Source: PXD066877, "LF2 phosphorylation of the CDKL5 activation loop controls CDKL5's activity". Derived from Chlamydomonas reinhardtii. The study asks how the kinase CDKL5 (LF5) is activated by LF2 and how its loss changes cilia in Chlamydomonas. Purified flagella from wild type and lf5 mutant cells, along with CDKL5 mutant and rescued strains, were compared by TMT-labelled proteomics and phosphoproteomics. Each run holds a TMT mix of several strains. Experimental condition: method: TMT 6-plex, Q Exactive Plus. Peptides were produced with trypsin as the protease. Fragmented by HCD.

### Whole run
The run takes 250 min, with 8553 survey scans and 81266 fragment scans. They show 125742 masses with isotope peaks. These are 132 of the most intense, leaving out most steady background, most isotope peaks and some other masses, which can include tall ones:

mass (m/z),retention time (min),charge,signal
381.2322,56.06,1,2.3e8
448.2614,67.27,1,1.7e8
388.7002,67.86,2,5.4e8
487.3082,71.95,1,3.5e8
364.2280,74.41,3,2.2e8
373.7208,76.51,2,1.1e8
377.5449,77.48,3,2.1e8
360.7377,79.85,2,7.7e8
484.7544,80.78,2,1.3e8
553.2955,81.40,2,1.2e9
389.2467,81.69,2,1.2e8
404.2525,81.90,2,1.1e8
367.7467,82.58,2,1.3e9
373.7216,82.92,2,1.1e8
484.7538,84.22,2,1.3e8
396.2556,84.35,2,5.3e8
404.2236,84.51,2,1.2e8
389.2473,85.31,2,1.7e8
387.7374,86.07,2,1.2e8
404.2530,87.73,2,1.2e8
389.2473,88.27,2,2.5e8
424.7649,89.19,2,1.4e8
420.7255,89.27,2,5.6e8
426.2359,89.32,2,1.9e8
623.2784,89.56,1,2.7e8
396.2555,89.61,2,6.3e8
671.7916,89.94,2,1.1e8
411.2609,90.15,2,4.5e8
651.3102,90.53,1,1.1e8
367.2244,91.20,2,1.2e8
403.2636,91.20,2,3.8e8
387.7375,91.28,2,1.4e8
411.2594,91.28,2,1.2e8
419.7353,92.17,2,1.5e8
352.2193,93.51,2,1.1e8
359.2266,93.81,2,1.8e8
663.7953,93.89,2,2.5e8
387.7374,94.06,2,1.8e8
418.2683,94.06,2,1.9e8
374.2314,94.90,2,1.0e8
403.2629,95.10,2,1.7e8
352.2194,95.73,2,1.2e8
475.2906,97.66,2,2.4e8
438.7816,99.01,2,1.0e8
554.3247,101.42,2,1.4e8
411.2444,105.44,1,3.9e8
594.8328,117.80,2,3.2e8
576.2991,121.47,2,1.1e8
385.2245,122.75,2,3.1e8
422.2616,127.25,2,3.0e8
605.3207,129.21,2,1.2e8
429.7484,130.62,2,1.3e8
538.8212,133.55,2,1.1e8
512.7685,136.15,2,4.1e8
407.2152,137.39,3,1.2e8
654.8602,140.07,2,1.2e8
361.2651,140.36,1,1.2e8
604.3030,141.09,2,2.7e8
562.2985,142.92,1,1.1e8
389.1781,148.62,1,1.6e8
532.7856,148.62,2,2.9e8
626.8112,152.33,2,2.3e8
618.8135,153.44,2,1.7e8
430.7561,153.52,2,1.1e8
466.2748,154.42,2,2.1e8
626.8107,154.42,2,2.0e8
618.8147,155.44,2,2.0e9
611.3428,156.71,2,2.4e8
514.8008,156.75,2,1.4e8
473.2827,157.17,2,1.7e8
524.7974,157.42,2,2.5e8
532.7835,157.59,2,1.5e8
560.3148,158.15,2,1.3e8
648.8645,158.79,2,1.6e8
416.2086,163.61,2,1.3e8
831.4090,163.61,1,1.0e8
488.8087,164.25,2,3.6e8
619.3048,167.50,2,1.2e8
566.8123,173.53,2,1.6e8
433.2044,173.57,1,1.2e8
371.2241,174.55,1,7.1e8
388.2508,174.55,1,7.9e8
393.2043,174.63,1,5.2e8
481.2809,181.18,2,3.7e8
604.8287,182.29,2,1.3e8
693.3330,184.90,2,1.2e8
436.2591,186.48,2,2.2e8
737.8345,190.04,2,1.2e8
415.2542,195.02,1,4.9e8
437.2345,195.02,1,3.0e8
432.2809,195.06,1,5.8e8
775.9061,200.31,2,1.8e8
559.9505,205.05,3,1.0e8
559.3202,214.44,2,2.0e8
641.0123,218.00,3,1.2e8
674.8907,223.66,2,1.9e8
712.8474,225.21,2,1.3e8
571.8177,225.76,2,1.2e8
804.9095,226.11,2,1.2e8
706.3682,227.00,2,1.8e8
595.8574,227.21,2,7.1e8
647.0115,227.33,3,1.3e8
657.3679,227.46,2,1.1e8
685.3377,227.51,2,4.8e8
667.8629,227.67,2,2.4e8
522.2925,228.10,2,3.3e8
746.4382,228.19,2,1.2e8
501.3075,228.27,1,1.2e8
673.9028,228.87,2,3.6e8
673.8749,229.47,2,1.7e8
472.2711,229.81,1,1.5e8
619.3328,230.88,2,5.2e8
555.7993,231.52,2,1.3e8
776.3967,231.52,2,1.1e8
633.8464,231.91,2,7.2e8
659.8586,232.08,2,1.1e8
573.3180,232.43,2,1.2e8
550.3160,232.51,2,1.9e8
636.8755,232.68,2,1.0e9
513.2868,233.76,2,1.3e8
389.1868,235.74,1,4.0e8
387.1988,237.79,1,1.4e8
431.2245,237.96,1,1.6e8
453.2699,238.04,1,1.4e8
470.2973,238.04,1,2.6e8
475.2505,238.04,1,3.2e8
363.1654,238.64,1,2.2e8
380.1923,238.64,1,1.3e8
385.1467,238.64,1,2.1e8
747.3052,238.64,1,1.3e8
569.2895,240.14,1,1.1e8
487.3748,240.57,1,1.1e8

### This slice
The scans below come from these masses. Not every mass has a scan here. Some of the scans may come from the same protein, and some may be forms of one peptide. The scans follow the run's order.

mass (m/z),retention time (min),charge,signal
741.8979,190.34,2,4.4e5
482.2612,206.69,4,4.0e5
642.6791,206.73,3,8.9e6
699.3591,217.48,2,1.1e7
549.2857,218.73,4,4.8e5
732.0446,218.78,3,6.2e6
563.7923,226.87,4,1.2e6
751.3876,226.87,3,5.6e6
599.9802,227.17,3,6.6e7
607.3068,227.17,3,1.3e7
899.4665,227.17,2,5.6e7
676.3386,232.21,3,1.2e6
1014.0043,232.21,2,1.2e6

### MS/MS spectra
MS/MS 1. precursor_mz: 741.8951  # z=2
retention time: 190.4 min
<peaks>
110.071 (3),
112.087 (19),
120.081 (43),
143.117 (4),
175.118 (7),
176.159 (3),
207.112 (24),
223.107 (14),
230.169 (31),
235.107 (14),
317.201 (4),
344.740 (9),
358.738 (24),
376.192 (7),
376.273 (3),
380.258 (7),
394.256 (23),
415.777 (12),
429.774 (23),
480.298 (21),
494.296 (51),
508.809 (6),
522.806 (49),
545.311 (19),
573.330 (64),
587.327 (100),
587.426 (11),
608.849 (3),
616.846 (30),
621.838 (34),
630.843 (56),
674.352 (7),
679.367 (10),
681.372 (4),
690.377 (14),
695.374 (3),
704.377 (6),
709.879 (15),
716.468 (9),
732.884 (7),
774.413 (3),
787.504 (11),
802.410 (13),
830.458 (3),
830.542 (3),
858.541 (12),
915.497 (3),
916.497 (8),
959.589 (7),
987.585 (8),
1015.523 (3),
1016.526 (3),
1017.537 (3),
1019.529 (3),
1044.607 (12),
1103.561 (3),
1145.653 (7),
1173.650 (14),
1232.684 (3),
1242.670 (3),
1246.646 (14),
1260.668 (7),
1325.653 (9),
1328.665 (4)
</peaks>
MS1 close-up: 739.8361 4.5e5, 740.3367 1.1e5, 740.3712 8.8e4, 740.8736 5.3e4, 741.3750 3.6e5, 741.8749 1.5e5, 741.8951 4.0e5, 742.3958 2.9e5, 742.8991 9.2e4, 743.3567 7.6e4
Assigned peaks:
223.11 → y2
587.43 → b1
716.47 → b2
787.50 → b3
858.54 → b4
987.59 → b5
494.30 → b5 2+
1044.61 → b6
522.81 → b6 2+
1173.65 → b7
587.33 → b7 2+
1260.67 → b8
630.84 → b8 2+
704.38 → b9 2+
1242.67 → b8-H2O
621.84 → b8-H2O 2+
695.37 → b9-H2O 2+
830.54 → a4
959.59 → a5
1145.65 → a7
1232.68 → a8
732.88 → precursor-H2O 2+
207.11 → internal-SF-CO
235.11 → internal-SF
120.08 → imm. F
230.17 → tag ion
Matches:
1. (+229.16)-K(+229.16)EAAEGESFG, probability 0.99
Source protein: Fungal lipase-type domain-containing protein (CHLRE_09g390615v5, A0A2K3DE56)

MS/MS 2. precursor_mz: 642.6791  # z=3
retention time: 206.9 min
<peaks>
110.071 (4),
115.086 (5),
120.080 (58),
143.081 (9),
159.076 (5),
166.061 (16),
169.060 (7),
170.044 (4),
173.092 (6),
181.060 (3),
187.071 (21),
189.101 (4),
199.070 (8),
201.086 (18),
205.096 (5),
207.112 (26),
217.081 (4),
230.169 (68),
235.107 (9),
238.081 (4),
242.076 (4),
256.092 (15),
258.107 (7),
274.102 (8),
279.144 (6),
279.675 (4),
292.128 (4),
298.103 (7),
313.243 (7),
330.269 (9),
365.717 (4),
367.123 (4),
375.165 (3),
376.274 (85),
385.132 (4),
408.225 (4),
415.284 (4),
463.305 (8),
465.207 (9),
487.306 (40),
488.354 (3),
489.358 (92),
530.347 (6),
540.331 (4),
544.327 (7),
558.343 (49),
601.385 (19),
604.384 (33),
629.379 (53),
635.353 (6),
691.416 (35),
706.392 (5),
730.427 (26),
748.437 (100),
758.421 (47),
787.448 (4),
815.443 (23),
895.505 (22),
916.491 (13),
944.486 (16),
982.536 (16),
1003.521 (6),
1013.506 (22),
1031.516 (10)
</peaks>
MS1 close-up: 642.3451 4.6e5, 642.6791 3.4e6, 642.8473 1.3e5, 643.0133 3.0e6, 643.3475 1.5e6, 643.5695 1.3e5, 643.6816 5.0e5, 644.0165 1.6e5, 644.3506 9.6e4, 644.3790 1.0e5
Assigned peaks:
376.27 → y1
489.36 → y2
604.38 → y3
691.42 → y4
748.44 → y5
895.51 → y6
982.54 → y7
487.31 → b2
558.34 → b3
279.68 → b3 2+
629.38 → b4
758.42 → b5
815.44 → b6
408.23 → b6 2+
944.49 → b7
1031.52 → b8
730.43 → y5-H2O
365.72 → y5-H2O 2+
540.33 → b3-H2O
1013.51 → b8-H2O
330.27 → a1
530.35 → a3
601.39 → a4
787.45 → a6
916.49 → a7
1003.52 → a8
115.09 → internal-AA-CO
143.08 → internal-AA
159.08 → internal-EG-CO
169.06 → internal-EG-H2O
173.09 → internal-EA-CO
187.07 → internal-EG
199.07 → internal-ES-H2O
201.09 → internal-EA
205.10 → internal-FG
207.11 → internal-SF-CO
217.08 → internal-ES
235.11 → internal-SF
256.09 → internal-GES-H2O
258.11 → internal-AEG
274.10 → internal-GES
292.13 → internal-SFG
120.08 → imm. F
230.17 → tag ion
Matches:
1. K(+229.16)EAAEGESFGSDLK(+229.16), probability 0.99
Source protein: Fungal lipase-type domain-containing protein (CHLRE_09g390615v5, A0A2K3DE56)

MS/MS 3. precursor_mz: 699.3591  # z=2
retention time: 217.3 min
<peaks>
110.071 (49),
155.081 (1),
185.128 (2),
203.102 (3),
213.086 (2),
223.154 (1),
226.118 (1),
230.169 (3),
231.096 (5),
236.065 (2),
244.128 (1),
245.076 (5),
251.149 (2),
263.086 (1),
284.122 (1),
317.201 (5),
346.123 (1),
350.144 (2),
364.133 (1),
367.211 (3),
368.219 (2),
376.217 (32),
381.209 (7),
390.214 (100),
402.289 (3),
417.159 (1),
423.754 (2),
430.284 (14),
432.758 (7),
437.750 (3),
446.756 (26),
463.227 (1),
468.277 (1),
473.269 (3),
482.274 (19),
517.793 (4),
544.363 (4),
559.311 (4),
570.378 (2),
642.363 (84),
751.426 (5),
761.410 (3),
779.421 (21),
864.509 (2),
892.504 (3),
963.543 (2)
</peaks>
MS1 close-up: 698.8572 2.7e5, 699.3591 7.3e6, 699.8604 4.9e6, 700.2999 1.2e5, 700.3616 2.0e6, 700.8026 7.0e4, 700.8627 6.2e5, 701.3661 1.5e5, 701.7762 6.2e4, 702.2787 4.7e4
Assigned peaks:
263.09 → y2
364.13 → y3
317.20 → b1
430.28 → b2
642.36 → b4
779.42 → b5
390.21 → b5 2+
892.50 → b6
446.76 → b6 2+
963.54 → b7
482.27 → b7 2+
517.79 → b8 2+
245.08 → y2-H2O
346.12 → y3-H2O
417.16 → y4-H2O
761.41 → b5-H2O
381.21 → b5-H2O 2+
437.75 → b6-H2O 2+
473.27 → b7-H2O 2+
559.31 → b9-H2O 2+
402.29 → a2
751.43 → a5
864.51 → a6
185.13 → internal-LA
203.10 → internal-TE-CO
213.09 → internal-PD
223.15 → internal-HL-CO
226.12 → internal-AAT-H2O
231.10 → internal-TE
244.13 → internal-AAT
251.15 → internal-HL
350.14 → internal-PDH
463.23 → internal-LPDH
110.07 → imm. H
230.17 → tag ion
Matches:
1. (+229.16)-SLPDHLAATED, probability 0.99
Source protein: Fungal lipase-type domain-containing protein (CHLRE_09g390615v5, A0A2K3DE56)

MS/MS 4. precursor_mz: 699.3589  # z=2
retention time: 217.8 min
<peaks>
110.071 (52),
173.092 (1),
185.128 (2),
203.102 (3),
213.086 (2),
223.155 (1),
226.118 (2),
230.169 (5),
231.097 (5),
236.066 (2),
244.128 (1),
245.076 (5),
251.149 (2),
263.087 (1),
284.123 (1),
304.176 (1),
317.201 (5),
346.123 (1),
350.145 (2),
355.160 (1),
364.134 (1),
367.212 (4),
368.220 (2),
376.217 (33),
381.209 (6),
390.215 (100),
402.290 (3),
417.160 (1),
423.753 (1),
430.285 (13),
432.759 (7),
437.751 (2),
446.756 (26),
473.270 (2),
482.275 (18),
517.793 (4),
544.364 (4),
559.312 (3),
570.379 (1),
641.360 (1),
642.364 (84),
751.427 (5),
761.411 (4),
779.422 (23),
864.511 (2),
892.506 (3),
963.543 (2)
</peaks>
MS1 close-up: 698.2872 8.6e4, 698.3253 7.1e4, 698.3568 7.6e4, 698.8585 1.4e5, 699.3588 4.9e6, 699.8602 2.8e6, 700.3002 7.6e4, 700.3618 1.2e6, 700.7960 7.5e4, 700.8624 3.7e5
Same precursor as scan 3. Recurring here: that scan's b5 2+, b6, b6 2+, b7, b7 2+, b8 2+, y2 and y3.
Assigned peaks:
263.09 → y2
364.13 → y3
317.20 → b1
430.29 → b2
642.36 → b4
779.42 → b5
390.22 → b5 2+
892.51 → b6
446.76 → b6 2+
963.54 → b7
482.28 → b7 2+
517.79 → b8 2+
245.08 → y2-H2O
346.12 → y3-H2O
417.16 → y4-H2O
761.41 → b5-H2O
381.21 → b5-H2O 2+
437.75 → b6-H2O 2+
473.27 → b7-H2O 2+
559.31 → b9-H2O 2+
402.29 → a2
751.43 → a5
864.51 → a6
173.09 → internal-AT
185.13 → internal-LA
203.10 → internal-TE-CO
213.09 → internal-PD
223.16 → internal-HL-CO
226.12 → internal-AAT-H2O
231.10 → internal-TE
244.13 → internal-AAT
251.15 → internal-HL
350.15 → internal-PDH
110.07 → imm. H
230.17 → tag ion
Matches:
1. (+229.16)-SLPDHLAATED, probability 0.99
Source protein: Fungal lipase-type domain-containing protein (CHLRE_09g390615v5, A0A2K3DE56)

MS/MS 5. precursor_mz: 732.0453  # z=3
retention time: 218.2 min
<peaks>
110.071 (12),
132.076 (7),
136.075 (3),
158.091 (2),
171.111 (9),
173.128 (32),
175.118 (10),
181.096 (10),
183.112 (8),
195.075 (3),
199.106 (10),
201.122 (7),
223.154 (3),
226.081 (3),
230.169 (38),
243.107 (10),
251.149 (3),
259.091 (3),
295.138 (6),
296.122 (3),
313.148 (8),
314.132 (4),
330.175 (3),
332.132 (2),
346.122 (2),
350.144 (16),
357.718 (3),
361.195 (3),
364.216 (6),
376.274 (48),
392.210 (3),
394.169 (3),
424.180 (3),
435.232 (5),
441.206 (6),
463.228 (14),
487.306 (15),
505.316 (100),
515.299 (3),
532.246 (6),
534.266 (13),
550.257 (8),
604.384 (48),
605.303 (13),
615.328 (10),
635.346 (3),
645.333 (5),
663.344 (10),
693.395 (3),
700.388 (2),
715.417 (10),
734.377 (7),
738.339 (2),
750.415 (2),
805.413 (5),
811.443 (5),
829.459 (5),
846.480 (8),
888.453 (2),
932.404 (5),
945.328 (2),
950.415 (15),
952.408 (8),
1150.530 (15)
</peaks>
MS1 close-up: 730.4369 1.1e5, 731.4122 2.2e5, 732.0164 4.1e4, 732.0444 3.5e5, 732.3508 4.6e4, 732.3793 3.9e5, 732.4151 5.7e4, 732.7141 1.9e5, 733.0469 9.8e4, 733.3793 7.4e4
Assigned peaks:
376.27 → y1
505.32 → y2
604.38 → y3
846.48 → y5
201.12 → b2
550.26 → b5
663.34 → b6
734.38 → b7
805.41 → b8
1150.53 → b11
487.31 → y2-H2O
715.42 → y4-NH3
357.72 → y4-H2O 2+
829.46 → y5-NH3
183.11 → b2-H2O
532.25 → b5-H2O
645.33 → b6-H2O
888.45 → b9-H2O
173.13 → a2
635.35 → a6
171.11 → internal-PT-CO
181.10 → internal-PT-H2O
199.11 → internal-PT
223.15 → internal-HL-CO
243.11 → internal-NQ
251.15 → internal-HL
295.14 → internal-PTN-H2O
296.12 → internal-DPT-H2O
313.15 → internal-PTN
314.13 → internal-DPT
346.12 → internal-TED
350.14 → internal-PDH
441.21 → internal-PTNQ
463.23 → internal-LPDH
534.27 → internal-PDHLA
605.30 → internal-PDHLAA
110.07 → imm. H
230.17 → tag ion
Matches:
1. SLPDHLAATEDPTNQVEK(+229.16), probability 0.99
Source protein: Fungal lipase-type domain-containing protein (CHLRE_09g390615v5, A0A2K3DE56)

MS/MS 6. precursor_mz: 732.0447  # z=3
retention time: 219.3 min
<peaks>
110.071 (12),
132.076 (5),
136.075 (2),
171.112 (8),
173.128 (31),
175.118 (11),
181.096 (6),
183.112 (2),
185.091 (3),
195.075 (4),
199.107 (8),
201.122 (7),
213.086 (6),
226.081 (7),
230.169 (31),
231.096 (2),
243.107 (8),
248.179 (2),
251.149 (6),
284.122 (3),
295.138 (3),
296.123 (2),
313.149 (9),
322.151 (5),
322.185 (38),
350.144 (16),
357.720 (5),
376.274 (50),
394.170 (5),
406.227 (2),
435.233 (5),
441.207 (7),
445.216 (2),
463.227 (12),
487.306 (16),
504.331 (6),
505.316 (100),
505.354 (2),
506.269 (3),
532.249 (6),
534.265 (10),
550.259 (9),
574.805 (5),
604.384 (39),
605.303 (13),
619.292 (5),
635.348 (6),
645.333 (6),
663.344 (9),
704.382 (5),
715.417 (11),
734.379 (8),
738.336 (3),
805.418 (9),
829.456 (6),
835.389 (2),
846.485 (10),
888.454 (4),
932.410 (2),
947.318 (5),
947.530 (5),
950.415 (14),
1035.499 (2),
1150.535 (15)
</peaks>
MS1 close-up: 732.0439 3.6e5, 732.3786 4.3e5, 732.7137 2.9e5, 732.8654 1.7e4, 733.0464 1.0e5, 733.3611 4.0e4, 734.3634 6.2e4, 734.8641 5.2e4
The same precursor as scan 5. The peaks in common include that scan's b6, b7, b8, b11, y1, y2, y3 and y5.
Assigned peaks:
376.27 → y1
505.32 → y2
604.38 → y3
846.49 → y5
947.53 → y6
201.12 → b2
550.26 → b5
663.34 → b6
734.38 → b7
805.42 → b8
1035.50 → b10
1150.54 → b11
487.31 → y2-H2O
715.42 → y4-NH3
357.72 → y4-H2O 2+
829.46 → y5-NH3
183.11 → b2-H2O
532.25 → b5-H2O
645.33 → b6-H2O
888.45 → b9-H2O
173.13 → a2
635.35 → a6
171.11 → internal-PT-CO
181.10 → internal-PT-H2O
185.09 → internal-PD-CO
199.11 → internal-PT
213.09 → internal-PD
231.10 → internal-TE
243.11 → internal-NQ
251.15 → internal-HL
295.14 → internal-PTN-H2O
313.15 → internal-PTN
322.19 → internal-HLA
350.14 → internal-PDH
441.21 → internal-PTNQ
463.23 → internal-LPDH
534.27 → internal-PDHLA
605.30 → internal-PDHLAA
110.07 → imm. H
230.17 → tag ion
Matches:
1. SLPDHLAATEDPTNQVEK(+229.16), probability 0.99
Source protein: Fungal lipase-type domain-containing protein (CHLRE_09g390615v5, A0A2K3DE56)

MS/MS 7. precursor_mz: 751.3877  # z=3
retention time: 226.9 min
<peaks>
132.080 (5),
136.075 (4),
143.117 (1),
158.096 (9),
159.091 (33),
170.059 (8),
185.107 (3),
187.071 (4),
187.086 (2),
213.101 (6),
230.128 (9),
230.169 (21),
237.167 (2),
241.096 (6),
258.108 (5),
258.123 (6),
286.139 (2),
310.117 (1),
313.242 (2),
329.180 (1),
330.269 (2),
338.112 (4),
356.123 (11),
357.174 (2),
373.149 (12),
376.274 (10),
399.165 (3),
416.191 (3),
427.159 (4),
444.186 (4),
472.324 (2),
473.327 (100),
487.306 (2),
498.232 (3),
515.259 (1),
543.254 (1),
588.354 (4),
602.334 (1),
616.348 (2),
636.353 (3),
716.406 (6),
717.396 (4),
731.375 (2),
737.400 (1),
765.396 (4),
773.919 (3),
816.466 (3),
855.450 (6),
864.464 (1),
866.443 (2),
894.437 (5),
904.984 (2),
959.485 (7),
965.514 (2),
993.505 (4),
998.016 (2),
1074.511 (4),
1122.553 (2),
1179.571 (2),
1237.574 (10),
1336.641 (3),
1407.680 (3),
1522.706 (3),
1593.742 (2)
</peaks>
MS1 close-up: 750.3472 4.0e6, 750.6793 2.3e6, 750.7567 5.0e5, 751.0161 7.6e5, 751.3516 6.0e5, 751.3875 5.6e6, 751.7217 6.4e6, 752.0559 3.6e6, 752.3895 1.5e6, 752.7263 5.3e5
Assigned peaks:
376.27 → y1
473.33 → y2
237.17 → y2 2+
588.35 → y3
717.40 → y4
816.47 → y5
716.41 → y8 2+
773.92 → y9 2+
855.45 → y10 2+
904.98 → y11 2+
998.02 → y13 2+
258.12 → b2
373.15 → b3
444.19 → b4
543.25 → b5
230.13 → a2
416.19 → a4
515.26 → a5
187.07 → internal-AD
258.11 → internal-ADA
286.14 → internal-DAV
357.17 → internal-ADAV
487.31 → internal-K(+229.16)E
602.33 → internal-DK(+229.16)E
616.35 → internal-K(+229.16)EE
636.35 → internal-YDK(+229.16)
731.38 → internal-DK(+229.16)EE
765.40 → internal-YDK(+229.16)E
136.08 → imm. Y
159.09 → imm. W
230.17 → tag ion
Matches:
1. WADAVYDK(+229.16)EEVEDPK(+229.16), probability 0.99
Source protein: Fungal lipase-type domain-containing protein (CHLRE_09g390615v5, A0A2K3DE56)

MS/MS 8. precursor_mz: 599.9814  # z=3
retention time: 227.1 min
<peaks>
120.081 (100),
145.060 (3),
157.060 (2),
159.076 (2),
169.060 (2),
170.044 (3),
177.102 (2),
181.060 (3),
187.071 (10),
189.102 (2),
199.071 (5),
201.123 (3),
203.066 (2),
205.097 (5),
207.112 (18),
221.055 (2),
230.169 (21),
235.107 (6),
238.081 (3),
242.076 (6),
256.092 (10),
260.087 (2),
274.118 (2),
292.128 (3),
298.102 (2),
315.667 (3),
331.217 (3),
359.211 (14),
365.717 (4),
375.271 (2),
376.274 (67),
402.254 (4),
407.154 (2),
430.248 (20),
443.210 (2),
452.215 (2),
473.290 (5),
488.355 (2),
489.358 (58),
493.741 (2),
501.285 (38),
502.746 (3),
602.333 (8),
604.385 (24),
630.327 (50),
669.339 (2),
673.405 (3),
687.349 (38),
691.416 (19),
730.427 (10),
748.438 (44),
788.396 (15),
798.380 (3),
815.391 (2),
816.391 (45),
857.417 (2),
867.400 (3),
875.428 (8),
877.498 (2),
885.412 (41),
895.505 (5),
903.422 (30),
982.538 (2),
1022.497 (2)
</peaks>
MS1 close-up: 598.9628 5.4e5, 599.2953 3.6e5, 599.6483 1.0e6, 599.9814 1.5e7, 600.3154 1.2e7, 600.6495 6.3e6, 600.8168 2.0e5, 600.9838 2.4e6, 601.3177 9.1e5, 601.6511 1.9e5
Against scan 2, this peptide measures about 128.09 Da lighter. The peaks in common include scan 2's y1, y2, y3, y4, y5, y6 and y7. Moved by the same mass: that scan's b2 to 359.21 (b1 here), b3 to 430.25 (b2 here), b4 to 501.29 (b3 here), b5 to 630.33 (b4 here), b6 to 687.35 (b5 here).
Assigned peaks:
376.27 → y1
489.36 → y2
604.39 → y3
691.42 → y4
748.44 → y5
895.51 → y6
982.54 → y7
359.21 → b1
430.25 → b2
501.29 → b3
630.33 → b4
687.35 → b5
816.39 → b6
903.42 → b7
673.41 → y4-H2O
730.43 → y5-H2O
365.72 → y5-H2O 2+
877.50 → y6-H2O
669.34 → b5-H2O
798.38 → b6-H2O
885.41 → b7-H2O
331.22 → a1
402.25 → a2
473.29 → a3
602.33 → a4
788.40 → a6
875.43 → a7
145.06 → internal-GS
159.08 → internal-EG-CO
169.06 → internal-EG-H2O
177.10 → internal-FG-CO
187.07 → internal-EG
203.07 → internal-SD
205.10 → internal-FG
207.11 → internal-SF-CO
235.11 → internal-SF
242.08 → internal-GSD-H2O
260.09 → internal-GSD
274.12 → internal-SFG-H2O
292.13 → internal-SFG
407.15 → internal-FGSD
120.08 → imm. F
230.17 → tag ion
Matches:
1. (+229.16)-EAAEGESFGSDLK(+229.16), probability 0.99
Source protein: Fungal lipase-type domain-containing protein (CHLRE_09g390615v5, A0A2K3DE56)

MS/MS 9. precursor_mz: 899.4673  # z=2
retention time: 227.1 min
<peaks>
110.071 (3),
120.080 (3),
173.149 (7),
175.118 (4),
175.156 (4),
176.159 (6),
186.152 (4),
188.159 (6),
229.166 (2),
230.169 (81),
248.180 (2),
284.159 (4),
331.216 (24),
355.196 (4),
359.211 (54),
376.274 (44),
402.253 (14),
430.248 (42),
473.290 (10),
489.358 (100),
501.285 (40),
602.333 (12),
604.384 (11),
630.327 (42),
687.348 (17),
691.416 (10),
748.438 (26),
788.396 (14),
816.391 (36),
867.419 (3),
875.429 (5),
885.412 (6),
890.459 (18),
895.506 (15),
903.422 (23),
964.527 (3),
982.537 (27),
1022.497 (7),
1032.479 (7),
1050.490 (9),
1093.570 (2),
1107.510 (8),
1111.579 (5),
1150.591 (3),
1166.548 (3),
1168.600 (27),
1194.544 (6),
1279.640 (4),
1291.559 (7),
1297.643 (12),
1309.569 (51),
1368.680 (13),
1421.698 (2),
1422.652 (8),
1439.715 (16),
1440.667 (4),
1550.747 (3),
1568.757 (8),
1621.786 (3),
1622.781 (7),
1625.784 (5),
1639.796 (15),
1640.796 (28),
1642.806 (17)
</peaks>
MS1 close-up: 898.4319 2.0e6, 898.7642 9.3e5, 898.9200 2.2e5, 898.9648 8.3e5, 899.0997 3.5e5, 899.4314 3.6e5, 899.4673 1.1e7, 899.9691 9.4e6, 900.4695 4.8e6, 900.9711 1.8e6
The same neutral mass as scan 8, in a different charge state and at about the same time. The peaks in common include scan 8's b7, y1, y2, y3, y4, y5, y6 and y7.
Assigned peaks:
376.27 → y1
489.36 → y2
604.38 → y3
691.42 → y4
748.44 → y5
895.51 → y6
982.54 → y7
1111.58 → y8
1168.60 → y9
1297.64 → y10
1368.68 → y11
1439.72 → y12
359.21 → b1
430.25 → b2
501.29 → b3
630.33 → b4
687.35 → b5
816.39 → b6
903.42 → b7
1050.49 → b8
1107.51 → b9
1194.54 → b10
1309.57 → b11
1422.65 → b12
964.53 → y7-H2O
1093.57 → y8-H2O
1150.59 → y9-H2O
1279.64 → y10-H2O
1421.70 → y12-H2O
885.41 → b7-H2O
1032.48 → b8-H2O
1291.56 → b11-H2O
331.22 → a1
402.25 → a2
473.29 → a3
602.33 → a4
788.40 → a6
875.43 → a7
1022.50 → a8
1166.55 → a10
890.46 → precursor-H2O 2+
120.08 → imm. F
230.17 → tag ion
Matches:
1. (+229.16)-EAAEGESFGSDLK(+229.16), probability 0.99
Source protein: Fungal lipase-type domain-containing protein (CHLRE_09g390615v5, A0A2K3DE56)

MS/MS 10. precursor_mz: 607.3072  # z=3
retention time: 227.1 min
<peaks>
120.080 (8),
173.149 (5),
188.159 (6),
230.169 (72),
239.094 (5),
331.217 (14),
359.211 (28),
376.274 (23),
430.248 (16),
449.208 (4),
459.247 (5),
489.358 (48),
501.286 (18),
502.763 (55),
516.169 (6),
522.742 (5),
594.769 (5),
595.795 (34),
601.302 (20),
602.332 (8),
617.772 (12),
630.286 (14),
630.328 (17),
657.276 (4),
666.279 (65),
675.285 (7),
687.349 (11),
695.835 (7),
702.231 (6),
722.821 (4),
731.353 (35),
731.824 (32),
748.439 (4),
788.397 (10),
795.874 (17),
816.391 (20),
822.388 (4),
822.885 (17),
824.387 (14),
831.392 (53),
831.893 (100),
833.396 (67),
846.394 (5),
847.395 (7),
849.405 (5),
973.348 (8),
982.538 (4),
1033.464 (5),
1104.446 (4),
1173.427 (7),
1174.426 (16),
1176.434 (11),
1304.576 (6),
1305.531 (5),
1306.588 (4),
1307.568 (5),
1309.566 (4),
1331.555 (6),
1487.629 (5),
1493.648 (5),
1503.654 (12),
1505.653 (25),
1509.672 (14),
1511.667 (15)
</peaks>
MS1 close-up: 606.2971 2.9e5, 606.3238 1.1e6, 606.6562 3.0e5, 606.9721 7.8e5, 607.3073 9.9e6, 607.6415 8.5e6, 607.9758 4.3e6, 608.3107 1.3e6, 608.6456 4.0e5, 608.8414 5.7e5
Relative to scan 8, this peptide measures about 21.98 Da heavier. Shared peaks include scan 8's b1, b2, b3, b4, b5, b6, y1 and y2.
Assigned peaks:
376.27 → y1
489.36 → y2
459.25 → y6 2+
502.76 → y7 2+
595.80 → y9 2+
695.84 → y11 2+
731.35 → y12 2+
359.21 → b1
430.25 → b2
501.29 → b3
630.33 → b4
687.35 → b5
816.39 → b6
1331.56 → b11
331.22 → a1
602.33 → a4
788.40 → a6
601.30 → precursor-H2O 3+
120.08 → imm. F
230.17 → tag ion
Matches:
1. (+229.16)-EAAEGESFGSDLK(+229.16) + a sodium ion in place of a proton (+21.982 Da) (site open), probability 0.90
Source protein: Fungal lipase-type domain-containing protein (CHLRE_09g390615v5, A0A2K3DE56)

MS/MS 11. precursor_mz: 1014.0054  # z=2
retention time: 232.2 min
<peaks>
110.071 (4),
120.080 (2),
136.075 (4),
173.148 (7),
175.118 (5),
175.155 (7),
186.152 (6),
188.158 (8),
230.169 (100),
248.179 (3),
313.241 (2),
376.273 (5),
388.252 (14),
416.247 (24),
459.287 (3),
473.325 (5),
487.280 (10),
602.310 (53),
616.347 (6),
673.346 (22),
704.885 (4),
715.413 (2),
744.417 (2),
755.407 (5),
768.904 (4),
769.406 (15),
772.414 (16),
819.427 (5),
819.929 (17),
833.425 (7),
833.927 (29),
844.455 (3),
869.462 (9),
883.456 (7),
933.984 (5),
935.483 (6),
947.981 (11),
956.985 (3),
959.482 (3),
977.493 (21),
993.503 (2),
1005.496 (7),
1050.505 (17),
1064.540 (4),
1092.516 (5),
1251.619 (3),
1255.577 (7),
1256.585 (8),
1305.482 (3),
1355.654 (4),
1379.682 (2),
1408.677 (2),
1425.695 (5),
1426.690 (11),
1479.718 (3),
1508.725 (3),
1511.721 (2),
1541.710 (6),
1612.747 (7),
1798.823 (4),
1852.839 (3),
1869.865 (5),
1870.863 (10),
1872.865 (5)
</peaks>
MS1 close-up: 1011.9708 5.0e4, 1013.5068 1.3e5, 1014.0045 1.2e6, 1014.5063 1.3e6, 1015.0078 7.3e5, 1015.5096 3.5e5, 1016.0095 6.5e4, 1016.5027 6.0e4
Assigned peaks:
977.49 → y6
1092.52 → y7
1255.58 → y8
1425.70 → y10
416.25 → b1
487.28 → b2
602.31 → b3
673.35 → b4
772.41 → b5
935.48 → b6
1050.51 → b7
768.90 → b9 2+
833.43 → b10 2+
959.48 → y6-H2O
388.25 → a1
459.29 → a2
744.42 → a5
616.35 → internal-K(+229.16)EE
715.41 → internal-K(+229.16)EEV
136.08 → imm. Y
230.17 → tag ion
1256.59 → y8 isotope
Matches:
1. (+229.16)-WADAVYDK(+229.16)EEVED, probability 0.99
Source protein: Fungal lipase-type domain-containing protein (CHLRE_09g390615v5, A0A2K3DE56)

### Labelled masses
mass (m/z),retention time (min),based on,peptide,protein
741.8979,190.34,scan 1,(+229.16)-K(+229.16)EAAEGESFG,Fungal lipase-type domain-containing protein (A0A2K3DE56)
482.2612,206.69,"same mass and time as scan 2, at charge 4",K(+229.16)EAAEGESFGSDLK(+229.16),Fungal lipase-type domain-containing protein (A0A2K3DE56)
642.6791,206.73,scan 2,K(+229.16)EAAEGESFGSDLK(+229.16),Fungal lipase-type domain-containing protein (A0A2K3DE56)
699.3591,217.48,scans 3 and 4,(+229.16)-SLPDHLAATED,Fungal lipase-type domain-containing protein (A0A2K3DE56)
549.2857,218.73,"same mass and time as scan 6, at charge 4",SLPDHLAATEDPTNQVEK(+229.16),Fungal lipase-type domain-containing protein (A0A2K3DE56)
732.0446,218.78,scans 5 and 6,SLPDHLAATEDPTNQVEK(+229.16),Fungal lipase-type domain-containing protein (A0A2K3DE56)
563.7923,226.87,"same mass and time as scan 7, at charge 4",WADAVYDK(+229.16)EEVEDPK(+229.16),Fungal lipase-type domain-containing protein (A0A2K3DE56)
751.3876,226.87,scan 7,WADAVYDK(+229.16)EEVEDPK(+229.16),Fungal lipase-type domain-containing protein (A0A2K3DE56)
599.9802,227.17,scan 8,(+229.16)-EAAEGESFGSDLK(+229.16),Fungal lipase-type domain-containing protein (A0A2K3DE56)
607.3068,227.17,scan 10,"(+229.16)-EAAEGESFGSDLK(+229.16), carrying a sodium ion in place of a proton (+21.982 Da) at an undetermined site",Fungal lipase-type domain-containing protein (A0A2K3DE56)
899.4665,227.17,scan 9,(+229.16)-EAAEGESFGSDLK(+229.16),Fungal lipase-type domain-containing protein (A0A2K3DE56)
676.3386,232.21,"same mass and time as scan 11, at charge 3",(+229.16)-WADAVYDK(+229.16)EEVED,Fungal lipase-type domain-containing protein (A0A2K3DE56)
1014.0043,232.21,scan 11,(+229.16)-WADAVYDK(+229.16)EEVED,Fungal lipase-type domain-containing protein (A0A2K3DE56)

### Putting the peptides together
- Scans 1, 2, 3, 4, 5, 6, 7, 8, 9, 10 and 11: 7 peptides of Fungal lipase-type domain-containing protein (CHLRE_09g390615v5, A0A2K3DE56). These scans cover residues 25-38, 53-70 and 134-148 of its 483 residues.